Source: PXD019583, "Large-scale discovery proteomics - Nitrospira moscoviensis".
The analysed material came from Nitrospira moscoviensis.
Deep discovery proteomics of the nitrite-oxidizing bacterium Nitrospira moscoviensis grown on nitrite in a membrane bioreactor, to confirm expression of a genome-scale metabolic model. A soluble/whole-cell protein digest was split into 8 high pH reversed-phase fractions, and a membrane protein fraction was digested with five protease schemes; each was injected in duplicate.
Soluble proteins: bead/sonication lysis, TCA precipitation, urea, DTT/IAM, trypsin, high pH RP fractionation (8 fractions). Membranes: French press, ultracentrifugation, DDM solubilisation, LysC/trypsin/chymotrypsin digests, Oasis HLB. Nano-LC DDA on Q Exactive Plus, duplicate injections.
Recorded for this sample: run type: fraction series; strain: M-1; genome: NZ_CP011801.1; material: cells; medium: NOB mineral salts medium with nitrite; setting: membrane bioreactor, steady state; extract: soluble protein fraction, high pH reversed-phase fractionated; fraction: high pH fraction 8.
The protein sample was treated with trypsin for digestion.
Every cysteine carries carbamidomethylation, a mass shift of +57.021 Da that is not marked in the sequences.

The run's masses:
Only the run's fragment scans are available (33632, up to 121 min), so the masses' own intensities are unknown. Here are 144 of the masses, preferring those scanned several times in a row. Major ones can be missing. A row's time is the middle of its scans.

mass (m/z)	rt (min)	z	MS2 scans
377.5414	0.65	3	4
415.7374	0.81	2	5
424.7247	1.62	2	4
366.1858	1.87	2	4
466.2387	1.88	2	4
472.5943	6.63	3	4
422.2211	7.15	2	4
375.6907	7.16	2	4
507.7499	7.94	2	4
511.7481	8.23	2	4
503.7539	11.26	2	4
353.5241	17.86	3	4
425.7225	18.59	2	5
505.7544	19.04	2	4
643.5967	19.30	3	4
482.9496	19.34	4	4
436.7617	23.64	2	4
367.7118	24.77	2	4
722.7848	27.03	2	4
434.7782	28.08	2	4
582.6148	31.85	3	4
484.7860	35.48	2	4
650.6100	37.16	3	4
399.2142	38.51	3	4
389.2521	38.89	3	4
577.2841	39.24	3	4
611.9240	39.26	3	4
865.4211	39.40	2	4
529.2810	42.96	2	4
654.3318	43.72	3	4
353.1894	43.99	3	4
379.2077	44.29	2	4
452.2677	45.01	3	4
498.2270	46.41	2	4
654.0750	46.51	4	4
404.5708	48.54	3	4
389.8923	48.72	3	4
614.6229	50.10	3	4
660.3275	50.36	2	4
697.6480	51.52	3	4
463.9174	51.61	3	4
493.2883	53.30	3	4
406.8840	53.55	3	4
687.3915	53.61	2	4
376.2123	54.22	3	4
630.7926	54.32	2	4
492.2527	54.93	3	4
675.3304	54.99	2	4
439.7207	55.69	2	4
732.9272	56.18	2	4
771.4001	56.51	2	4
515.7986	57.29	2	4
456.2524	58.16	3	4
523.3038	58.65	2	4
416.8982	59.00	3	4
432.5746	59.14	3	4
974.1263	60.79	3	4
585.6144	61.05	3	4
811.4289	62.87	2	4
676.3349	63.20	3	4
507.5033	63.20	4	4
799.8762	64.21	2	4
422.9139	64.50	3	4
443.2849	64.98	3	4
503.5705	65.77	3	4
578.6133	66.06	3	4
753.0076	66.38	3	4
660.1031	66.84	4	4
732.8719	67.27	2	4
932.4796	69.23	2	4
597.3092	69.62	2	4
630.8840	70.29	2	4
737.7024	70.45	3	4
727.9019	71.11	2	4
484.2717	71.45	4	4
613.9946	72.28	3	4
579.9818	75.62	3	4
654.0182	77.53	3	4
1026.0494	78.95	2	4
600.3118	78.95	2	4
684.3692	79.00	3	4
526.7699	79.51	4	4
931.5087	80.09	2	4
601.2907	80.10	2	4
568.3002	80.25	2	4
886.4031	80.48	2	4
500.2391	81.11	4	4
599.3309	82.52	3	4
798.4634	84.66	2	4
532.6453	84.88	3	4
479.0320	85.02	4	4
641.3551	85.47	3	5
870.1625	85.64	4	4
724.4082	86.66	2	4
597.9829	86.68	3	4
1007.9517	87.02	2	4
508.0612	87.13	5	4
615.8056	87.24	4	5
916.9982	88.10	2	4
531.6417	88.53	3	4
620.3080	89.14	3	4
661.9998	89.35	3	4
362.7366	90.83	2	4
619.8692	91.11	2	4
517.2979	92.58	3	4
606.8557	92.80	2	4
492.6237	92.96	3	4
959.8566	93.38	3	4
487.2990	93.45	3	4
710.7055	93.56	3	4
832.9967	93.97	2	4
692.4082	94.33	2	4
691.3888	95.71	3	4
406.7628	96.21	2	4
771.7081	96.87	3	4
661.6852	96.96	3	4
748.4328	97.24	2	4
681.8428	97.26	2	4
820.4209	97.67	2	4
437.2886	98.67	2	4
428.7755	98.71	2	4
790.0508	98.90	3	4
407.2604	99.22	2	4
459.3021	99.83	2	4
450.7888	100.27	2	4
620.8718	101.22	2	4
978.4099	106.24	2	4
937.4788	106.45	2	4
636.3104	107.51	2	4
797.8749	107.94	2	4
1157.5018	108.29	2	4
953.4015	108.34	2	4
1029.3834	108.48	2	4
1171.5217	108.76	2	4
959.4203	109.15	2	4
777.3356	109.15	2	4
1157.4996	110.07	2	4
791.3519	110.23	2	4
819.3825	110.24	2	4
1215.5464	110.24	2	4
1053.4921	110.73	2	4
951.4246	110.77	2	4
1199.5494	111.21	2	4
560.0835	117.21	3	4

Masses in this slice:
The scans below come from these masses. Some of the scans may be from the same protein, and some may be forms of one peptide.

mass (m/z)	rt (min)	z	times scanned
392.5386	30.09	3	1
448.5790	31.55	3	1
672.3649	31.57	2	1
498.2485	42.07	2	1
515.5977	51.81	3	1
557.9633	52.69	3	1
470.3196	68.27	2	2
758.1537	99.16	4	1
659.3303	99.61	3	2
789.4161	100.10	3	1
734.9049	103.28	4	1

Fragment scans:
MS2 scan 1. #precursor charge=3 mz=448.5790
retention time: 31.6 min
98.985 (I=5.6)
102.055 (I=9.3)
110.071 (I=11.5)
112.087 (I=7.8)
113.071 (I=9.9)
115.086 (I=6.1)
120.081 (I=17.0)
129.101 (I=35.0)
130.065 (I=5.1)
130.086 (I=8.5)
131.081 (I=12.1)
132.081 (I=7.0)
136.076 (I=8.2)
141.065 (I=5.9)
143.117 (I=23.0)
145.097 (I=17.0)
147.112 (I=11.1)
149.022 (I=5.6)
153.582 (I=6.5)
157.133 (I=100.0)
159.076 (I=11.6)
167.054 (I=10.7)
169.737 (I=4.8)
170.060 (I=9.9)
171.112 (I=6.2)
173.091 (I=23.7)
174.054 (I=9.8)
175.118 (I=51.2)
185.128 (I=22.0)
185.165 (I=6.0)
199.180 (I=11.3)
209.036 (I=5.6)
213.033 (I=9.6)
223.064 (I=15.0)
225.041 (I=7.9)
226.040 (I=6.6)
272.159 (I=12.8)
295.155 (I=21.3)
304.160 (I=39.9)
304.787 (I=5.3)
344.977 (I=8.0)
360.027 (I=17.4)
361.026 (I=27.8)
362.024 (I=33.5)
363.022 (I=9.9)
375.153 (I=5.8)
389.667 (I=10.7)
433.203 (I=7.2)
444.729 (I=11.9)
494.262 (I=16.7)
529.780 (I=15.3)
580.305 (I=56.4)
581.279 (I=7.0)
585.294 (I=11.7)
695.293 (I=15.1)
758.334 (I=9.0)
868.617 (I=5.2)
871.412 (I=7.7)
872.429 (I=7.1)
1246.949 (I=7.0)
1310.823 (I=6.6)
First choice: AITAVIADREER
Confidence: confident, 99%
Source protein: HipA-like C-terminal domain-containing protein (NITMOv2_1462, A0A0K2GAI4)
Fragment annotation:
mz,ion
102.055,E immonium
112.087,R-NH3 immonium
157.133,a2
175.118,y1
185.128,b2
272.159,internal TAV
295.155,y4^2
304.160,y2
433.203,y3
444.729,y7^2
494.262,y8^2
529.780,y9^2
580.305,y10^2
758.334,y6-NH3

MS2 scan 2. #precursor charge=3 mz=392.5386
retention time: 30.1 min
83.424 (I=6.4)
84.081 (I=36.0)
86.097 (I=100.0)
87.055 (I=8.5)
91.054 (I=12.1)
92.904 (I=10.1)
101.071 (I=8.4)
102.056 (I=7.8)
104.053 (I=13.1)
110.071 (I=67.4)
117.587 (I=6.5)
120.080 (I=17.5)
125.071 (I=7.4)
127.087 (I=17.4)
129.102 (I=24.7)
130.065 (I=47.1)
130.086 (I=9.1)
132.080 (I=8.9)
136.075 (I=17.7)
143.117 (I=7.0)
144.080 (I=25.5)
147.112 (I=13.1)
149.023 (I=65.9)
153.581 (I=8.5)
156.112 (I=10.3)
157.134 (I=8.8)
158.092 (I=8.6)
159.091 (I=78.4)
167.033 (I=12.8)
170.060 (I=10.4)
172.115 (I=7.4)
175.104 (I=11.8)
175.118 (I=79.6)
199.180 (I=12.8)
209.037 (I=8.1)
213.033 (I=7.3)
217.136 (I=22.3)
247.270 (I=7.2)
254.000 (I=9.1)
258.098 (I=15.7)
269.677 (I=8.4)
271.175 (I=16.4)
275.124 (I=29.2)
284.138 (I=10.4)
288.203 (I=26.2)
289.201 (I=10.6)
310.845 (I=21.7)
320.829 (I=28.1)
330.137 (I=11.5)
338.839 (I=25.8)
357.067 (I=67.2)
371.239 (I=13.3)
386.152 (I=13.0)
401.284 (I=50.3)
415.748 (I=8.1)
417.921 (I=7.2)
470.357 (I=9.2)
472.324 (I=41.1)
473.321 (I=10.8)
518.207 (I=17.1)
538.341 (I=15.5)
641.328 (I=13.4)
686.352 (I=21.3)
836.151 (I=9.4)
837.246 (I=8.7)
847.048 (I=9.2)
First choice: HHENWALIR
Confidence: confident, 99%
Source protein: HipA-like C-terminal domain-containing protein (NITMOv2_1462, A0A0K2GAI4)
Fragment annotation:
mz,ion
86.097,L/I immonium
87.055,N immonium
102.056,E immonium
110.071,H immonium
158.092,y1-NH3
159.091,W immonium
175.118,y1
271.175,y2-NH3
275.124,b2
288.203,y2
386.152,b3-H2O
401.284,y3
472.324,y4
518.207,b4

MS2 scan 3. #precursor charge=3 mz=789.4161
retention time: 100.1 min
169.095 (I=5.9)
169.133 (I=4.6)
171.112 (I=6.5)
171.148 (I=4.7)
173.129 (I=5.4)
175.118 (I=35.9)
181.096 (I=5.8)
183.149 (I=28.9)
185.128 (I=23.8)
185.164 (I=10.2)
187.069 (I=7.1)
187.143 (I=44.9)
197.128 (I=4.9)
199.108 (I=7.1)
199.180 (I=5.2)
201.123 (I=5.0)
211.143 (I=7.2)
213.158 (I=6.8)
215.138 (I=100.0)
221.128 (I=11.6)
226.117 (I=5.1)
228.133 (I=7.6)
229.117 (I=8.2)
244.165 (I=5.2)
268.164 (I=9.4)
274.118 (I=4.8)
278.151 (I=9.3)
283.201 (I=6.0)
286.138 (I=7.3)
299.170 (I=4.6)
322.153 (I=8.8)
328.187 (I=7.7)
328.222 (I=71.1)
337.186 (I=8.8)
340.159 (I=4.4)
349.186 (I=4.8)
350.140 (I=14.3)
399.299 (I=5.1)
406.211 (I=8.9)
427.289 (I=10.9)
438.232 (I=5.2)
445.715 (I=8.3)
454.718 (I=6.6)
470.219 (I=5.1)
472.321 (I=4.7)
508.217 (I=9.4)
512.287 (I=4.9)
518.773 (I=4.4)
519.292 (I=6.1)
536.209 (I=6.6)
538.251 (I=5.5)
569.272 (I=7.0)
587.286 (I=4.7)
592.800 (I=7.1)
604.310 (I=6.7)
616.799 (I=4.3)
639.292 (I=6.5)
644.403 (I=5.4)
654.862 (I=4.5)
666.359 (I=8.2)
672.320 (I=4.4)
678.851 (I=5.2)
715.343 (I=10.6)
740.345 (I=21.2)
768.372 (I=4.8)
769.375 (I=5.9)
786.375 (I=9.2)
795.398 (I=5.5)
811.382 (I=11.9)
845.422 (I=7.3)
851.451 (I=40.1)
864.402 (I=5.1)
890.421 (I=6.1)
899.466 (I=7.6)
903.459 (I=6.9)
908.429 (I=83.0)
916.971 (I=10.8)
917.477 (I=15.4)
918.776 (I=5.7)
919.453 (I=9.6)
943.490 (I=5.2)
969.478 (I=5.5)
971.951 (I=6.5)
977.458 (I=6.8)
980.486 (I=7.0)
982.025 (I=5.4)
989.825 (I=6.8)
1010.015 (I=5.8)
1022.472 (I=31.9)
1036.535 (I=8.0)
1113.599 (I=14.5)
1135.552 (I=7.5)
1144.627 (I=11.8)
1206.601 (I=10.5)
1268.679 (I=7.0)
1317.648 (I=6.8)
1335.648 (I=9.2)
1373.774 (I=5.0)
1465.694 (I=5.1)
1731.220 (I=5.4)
First choice: TLLVPLGSTM[Oxidation]QALNPATTMMTR with an M+3 precursor
Confidence: fairly confident, 85%
Source protein: Uncharacterized protein (NITMOv2_1004, A0A0K2G8Z6)
Fragment annotation:
mz,ion
169.095,internal PA
171.112,internal LG
175.118,y1
183.149,internal PL-CO
185.128,internal AL
185.164,internal LV-CO
187.143,a2
197.128,b2-H2O
211.143,internal PL
213.158,internal LV
215.138,b2
228.133,internal LN
268.164,internal PLG
299.170,internal ALN
328.222,b3
427.289,b4
445.715,y8-H2O^2
454.718,y8^2
639.292,y5
740.345,y6
811.382,y7
890.421,y8-H2O
908.429,y8
1022.472,y9
1135.552,y10
1206.601,y11

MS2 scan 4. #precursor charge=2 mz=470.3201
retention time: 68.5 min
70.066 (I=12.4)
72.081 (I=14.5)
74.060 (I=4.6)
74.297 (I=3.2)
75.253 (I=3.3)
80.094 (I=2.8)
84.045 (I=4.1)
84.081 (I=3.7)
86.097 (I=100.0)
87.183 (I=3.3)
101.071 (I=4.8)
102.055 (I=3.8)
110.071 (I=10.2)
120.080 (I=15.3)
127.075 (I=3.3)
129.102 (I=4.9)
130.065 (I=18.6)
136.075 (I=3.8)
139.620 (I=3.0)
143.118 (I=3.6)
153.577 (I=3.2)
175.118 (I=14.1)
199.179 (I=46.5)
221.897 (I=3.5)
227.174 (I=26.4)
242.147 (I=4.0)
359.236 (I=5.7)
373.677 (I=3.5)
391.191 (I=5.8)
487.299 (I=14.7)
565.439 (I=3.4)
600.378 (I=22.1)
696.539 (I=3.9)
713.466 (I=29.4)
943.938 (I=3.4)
First choice: LLILQALR
Confidence: confident, 99%
Source protein: Uncharacterized protein (NITMOv2_1004, A0A0K2G8Z6)
Fragment annotation:
mz,ion
84.045,Q-NH3 immonium
86.097,L/I immonium
101.071,Q immonium
175.118,y1
199.179,a2
227.174,b2
242.147,internal LQ
359.236,y3
487.299,y4
600.378,y5
713.466,y6

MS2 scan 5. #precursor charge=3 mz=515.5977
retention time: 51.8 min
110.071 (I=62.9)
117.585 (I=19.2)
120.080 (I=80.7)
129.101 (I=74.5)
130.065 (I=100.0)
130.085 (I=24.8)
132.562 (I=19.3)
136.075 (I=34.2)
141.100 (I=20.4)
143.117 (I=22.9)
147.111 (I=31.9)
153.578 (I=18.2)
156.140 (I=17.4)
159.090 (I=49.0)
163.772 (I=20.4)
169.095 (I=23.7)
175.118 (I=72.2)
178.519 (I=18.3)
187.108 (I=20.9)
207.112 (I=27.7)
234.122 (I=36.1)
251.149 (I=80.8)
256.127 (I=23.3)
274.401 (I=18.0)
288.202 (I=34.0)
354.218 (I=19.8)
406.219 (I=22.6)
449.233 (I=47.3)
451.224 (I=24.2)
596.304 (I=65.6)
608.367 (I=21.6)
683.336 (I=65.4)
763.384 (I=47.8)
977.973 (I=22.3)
First choice: LHPASWAVSFSGSAK
Confidence: fairly confident, 90%
Source protein: Uncharacterized protein (NITMOv2_1004, A0A0K2G8Z6)
Fragment annotation:
mz,ion
110.071,H immonium
120.080,F immonium
129.101,y1-H2O
130.085,y1-NH3
141.100,internal PA-CO
147.111,y1
159.090,W immonium
169.095,internal PA
187.108,internal VS
251.149,b2
256.127,internal PAS
449.233,y5
596.304,y6
683.336,y7
763.384,b7

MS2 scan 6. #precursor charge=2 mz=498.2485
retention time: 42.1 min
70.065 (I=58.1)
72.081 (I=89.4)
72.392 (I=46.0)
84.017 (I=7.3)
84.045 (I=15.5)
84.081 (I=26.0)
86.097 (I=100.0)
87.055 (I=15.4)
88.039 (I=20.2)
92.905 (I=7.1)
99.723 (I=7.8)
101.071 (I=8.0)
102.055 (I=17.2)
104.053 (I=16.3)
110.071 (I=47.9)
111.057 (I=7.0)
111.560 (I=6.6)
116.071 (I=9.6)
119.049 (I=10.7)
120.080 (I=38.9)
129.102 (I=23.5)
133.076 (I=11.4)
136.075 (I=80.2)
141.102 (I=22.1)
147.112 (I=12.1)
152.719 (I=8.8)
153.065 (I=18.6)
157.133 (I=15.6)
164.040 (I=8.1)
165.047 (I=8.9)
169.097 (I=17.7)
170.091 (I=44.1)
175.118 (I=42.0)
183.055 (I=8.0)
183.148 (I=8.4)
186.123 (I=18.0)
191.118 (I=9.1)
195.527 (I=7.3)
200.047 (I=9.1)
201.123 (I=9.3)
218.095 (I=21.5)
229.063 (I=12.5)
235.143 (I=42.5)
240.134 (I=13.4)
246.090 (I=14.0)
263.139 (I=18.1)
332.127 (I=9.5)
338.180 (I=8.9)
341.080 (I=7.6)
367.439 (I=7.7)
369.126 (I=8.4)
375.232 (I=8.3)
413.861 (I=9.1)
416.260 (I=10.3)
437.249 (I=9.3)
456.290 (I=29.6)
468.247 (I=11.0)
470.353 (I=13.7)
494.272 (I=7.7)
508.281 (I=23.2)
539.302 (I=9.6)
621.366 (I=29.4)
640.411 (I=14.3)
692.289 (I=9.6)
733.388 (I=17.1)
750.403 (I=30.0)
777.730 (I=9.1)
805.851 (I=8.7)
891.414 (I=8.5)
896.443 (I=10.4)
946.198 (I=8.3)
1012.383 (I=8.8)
First choice: NMELAVYR
Confidence: confident, 99%
Source protein: Outer membrane protein (NITMOv2_2533, A0A0K2GDC3)
Fragment annotation:
mz,ion
72.081,V immonium
84.045,E-H2O immonium
86.097,L/I immonium
87.055,a1
102.055,E immonium
104.053,M immonium
136.075,Y immonium
175.118,y1
218.095,a2
229.063,b2-NH3
246.090,b2
338.180,y2
437.249,y3
508.281,y4
621.366,y5
733.388,y6-NH3
750.403,y6

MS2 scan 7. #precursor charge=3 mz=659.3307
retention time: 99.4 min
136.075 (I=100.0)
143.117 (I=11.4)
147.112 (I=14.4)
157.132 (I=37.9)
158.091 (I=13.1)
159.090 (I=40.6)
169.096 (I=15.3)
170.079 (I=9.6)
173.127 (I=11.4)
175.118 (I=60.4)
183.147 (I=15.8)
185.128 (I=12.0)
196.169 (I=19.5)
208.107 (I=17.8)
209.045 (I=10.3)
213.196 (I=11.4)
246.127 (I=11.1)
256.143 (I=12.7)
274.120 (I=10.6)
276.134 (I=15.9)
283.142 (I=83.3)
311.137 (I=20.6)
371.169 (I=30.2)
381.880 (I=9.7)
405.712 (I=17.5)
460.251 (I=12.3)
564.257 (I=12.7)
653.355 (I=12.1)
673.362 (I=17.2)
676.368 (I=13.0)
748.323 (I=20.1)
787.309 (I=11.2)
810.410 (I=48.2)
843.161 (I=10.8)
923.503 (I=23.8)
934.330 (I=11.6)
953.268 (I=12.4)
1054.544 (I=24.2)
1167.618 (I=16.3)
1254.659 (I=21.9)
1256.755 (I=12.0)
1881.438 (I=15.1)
First choice: YFQPWSIMLHNVGLDR
Confidence: confident, 99%
Source protein: HipA-like C-terminal domain-containing protein (NITMOv2_1462, A0A0K2GAI4)
Fragment annotation:
mz,ion
136.075,Y immonium
158.091,y1-NH3
159.090,W immonium
175.118,y1
276.134,internal FQ
283.142,a2
311.137,b2
371.169,internal PWS
405.712,y7^2
460.251,y4
673.362,y6
810.410,y7
923.503,y8
1054.544,y9
1167.618,y10
1254.659,y11

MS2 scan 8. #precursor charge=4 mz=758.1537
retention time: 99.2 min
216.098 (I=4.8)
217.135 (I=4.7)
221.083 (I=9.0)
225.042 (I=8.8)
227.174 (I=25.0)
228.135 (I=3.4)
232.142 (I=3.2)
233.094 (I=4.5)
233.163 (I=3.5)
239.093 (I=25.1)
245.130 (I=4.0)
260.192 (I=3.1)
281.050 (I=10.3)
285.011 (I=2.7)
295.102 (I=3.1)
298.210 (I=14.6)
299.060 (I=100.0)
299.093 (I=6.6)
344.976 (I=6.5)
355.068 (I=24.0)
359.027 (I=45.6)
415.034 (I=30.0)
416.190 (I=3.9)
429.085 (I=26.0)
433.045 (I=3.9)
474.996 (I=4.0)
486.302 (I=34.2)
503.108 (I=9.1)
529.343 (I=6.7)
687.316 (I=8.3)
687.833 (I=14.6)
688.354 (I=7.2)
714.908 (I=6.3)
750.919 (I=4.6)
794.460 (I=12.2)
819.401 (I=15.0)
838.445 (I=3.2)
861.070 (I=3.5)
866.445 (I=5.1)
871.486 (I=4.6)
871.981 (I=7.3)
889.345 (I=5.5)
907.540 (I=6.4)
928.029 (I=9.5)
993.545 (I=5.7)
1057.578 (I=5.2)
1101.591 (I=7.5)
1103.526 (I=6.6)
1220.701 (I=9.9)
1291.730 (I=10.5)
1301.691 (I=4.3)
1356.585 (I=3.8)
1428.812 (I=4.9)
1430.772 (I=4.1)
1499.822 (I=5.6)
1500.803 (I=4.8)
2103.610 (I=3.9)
First choice: IIAMTGGGQSQMIEIAHAAELLGAHQILR
Confidence: fairly confident, 90%
Source protein: Response regulator receiver domain (NITMOv2_3262, A0A0K2GGA3)
Fragment annotation:
mz,ion
216.098,internal TGG
227.174,b2
298.210,b3
529.343,y4
714.908,y13^2
794.460,y7
871.486,y16^2
871.981,y16^2 M+1
907.540,y8
928.029,y17^2
993.545,y18^2
1057.578,y19^2
1220.701,y11
1291.730,y12
1428.812,y13
1499.822,y14

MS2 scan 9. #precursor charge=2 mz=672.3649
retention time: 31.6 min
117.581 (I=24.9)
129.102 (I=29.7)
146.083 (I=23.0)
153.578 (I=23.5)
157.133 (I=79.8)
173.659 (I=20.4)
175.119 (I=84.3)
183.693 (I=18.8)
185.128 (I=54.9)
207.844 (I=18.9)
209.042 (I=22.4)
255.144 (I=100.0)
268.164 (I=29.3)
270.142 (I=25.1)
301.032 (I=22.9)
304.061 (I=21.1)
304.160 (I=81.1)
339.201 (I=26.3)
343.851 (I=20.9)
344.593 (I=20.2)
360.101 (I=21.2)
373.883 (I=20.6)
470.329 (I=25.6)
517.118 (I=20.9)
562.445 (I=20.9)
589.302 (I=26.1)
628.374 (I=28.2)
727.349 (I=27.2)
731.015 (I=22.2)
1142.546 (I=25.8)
The same neutral mass as scan 1, at another charge and at about the same time. Recurring here: that scan's b2, y1 and y2.
First choice: AITAVIADREER
Confidence: fairly confident, 90%
Source protein: HipA-like C-terminal domain-containing protein (NITMOv2_1462, A0A0K2GAI4)
Fragment annotation:
mz,ion
157.133,a2
175.119,y1
185.128,b2
268.164,b3-H2O
304.160,y2
339.201,b4-H2O
589.302,y4

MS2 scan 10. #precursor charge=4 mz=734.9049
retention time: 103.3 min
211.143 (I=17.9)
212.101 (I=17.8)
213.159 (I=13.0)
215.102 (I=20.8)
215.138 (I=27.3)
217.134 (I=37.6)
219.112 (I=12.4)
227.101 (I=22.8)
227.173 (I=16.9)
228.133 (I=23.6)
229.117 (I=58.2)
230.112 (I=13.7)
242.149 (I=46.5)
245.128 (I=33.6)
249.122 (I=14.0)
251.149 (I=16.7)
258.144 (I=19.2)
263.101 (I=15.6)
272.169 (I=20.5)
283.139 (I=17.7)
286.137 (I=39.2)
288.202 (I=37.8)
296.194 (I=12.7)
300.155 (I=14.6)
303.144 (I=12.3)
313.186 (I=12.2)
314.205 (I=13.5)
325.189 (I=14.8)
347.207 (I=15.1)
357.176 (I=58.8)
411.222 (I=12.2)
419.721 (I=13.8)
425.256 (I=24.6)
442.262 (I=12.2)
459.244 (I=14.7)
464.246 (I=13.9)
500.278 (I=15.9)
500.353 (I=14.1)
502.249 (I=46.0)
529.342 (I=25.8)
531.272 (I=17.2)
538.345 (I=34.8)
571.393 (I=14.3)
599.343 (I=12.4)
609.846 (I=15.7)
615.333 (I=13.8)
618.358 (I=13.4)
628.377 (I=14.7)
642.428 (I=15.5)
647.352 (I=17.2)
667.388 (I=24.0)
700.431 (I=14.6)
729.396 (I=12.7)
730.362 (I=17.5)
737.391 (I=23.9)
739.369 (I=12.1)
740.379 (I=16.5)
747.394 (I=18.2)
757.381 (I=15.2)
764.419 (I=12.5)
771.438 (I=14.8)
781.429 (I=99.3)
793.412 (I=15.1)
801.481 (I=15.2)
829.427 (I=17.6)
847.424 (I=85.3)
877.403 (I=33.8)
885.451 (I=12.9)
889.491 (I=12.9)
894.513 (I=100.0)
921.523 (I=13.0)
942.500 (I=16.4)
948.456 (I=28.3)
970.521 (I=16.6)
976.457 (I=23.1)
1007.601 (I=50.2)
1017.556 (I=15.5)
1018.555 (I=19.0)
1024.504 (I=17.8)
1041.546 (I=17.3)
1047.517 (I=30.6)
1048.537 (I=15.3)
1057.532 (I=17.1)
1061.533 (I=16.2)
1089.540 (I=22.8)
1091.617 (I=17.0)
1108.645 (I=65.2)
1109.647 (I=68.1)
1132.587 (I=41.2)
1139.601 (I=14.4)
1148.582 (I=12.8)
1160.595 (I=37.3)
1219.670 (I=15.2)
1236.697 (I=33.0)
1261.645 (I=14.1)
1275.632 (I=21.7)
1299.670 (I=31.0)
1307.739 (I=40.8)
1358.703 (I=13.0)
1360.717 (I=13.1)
First choice: AGLDLVYRPPTDFALAQTLLNELHLR
Confidence: fairly confident, 90%
Source protein: Uncharacterized protein (NITMOv2_1004, A0A0K2G8Z6)
Fragment annotation:
mz,ion
242.149,b3
286.137,internal GLD
288.202,y2
313.186,internal LAQ
325.189,y5-H2O^2
357.176,b4
425.256,y3
442.262,internal TLLN
538.345,y4
609.846,y10-H2O^2
667.388,y5
781.429,y6
894.513,y7
1007.601,y8
1091.617,y9-NH3
1108.645,y9
1109.647,y9 M+1
1219.670,y10-NH3
1236.697,y10
1307.739,y11

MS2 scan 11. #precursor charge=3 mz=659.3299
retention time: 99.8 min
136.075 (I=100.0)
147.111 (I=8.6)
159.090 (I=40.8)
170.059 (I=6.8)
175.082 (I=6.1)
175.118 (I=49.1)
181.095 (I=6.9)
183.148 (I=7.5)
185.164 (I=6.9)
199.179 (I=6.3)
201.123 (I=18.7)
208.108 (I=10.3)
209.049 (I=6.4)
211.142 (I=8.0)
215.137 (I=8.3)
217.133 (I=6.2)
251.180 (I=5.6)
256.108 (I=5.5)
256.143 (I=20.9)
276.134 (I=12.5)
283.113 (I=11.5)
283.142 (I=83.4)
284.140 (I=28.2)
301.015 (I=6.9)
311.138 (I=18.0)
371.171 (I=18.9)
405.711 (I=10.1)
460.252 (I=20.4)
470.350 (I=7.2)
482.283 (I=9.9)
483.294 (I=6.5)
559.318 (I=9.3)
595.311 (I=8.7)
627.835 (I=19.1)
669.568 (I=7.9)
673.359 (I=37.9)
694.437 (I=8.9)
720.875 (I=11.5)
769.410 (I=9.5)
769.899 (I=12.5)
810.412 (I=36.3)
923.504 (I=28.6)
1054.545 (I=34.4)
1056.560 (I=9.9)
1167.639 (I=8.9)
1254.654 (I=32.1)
The same precursor as scan 7 and at about the same time. Shared peaks include scan 7's y4, y6, y7, y7^2, y8, y9, y10 and y11.
First choice: YFQPWSIMLHNVGLDR
Confidence: confident, 99%
Source protein: HipA-like C-terminal domain-containing protein (NITMOv2_1462, A0A0K2GAI4)
Fragment annotation:
mz,ion
136.075,Y immonium
159.090,W immonium
175.118,y1
201.123,internal SI
256.143,internal PW-CO
276.134,internal FQ
283.142,a2
284.140,internal PW
311.138,b2
371.171,internal PWS
405.711,y7^2
460.252,y4
559.318,y5
627.835,y11^2
673.359,y6
720.875,y12^2
769.410,y13^2
810.412,y7
923.504,y8
1054.545,y9
1167.639,y10
1254.654,y11

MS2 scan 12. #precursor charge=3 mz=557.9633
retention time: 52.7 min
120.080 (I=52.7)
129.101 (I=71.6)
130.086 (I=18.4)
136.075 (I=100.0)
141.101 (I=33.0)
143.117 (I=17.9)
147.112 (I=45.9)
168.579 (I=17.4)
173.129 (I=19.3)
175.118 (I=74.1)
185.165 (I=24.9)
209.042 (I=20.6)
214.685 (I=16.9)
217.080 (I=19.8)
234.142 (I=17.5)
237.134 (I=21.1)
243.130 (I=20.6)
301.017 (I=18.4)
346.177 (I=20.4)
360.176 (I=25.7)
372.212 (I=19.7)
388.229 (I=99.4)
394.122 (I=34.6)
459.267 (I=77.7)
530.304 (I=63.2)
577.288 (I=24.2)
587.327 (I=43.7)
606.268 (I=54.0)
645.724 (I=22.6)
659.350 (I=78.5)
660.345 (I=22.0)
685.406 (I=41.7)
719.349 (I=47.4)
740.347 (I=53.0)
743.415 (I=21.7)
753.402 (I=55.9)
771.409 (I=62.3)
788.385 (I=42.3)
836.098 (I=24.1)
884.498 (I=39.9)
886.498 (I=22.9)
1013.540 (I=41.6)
First choice: YGRPLPSLEEAAGGVR
Confidence: confident, 99%
Source protein: Outer membrane protein (NITMOv2_2533, A0A0K2GDC3)
Fragment annotation:
mz,ion
136.075,Y immonium
175.118,y1
388.229,y4
459.267,y5
530.304,y6
587.327,b5
659.350,y7
743.415,a7
753.402,b7-H2O
771.409,b7
788.385,y8
884.498,b8
1013.540,b9

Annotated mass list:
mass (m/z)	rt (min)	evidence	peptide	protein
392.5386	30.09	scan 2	HHENWALIR	HipA-like C-terminal domain-containing protein (A0A0K2GAI4)
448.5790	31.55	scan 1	AITAVIADREER	HipA-like C-terminal domain-containing protein (A0A0K2GAI4)
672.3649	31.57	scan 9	AITAVIADREER	HipA-like C-terminal domain-containing protein (A0A0K2GAI4)
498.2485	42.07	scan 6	NMELAVYR	Outer membrane protein (A0A0K2GDC3)
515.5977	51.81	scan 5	LHPASWAVSFSGSAK	Uncharacterized protein (A0A0K2G8Z6)
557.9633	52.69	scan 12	YGRPLPSLEEAAGGVR	Outer membrane protein (A0A0K2GDC3)
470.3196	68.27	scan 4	LLILQALR	Uncharacterized protein (A0A0K2G8Z6)
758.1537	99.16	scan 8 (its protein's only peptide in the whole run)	IIAMTGGGQSQMIEIAHAAELLGAHQILR	Response regulator receiver domain (A0A0K2GGA3) (rests on one peptide)
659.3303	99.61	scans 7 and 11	YFQPWSIMLHNVGLDR	HipA-like C-terminal domain-containing protein (A0A0K2GAI4)
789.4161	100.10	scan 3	TLLVPLGSTM[Oxidation]QALNPATTMMTR with an M+3 precursor	Uncharacterized protein (A0A0K2G8Z6)
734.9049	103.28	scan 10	AGLDLVYRPPTDFALAQTLLNELHLR	Uncharacterized protein (A0A0K2G8Z6)

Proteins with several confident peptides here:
- Scans 1, 2, 7, 9 and 11: 3 peptides of HipA-like C-terminal domain-containing protein (NITMOv2_1462, A0A0K2GAI4). These scans cover residues 135-146, 169-177 and 255-270 of its 307 residues.
- Scans 3, 4, 5 and 10: 4 peptides of Uncharacterized protein (NITMOv2_1004, A0A0K2G8Z6). These scans cover residues 314-339, 487-494, 596-617 and 771-785 of its 1050 residues.
- Scans 6 and 12: 2 peptides of Outer membrane protein (NITMOv2_2533, A0A0K2GDC3). These scans cover residues 29-44 and 253-260 of its 304 residues.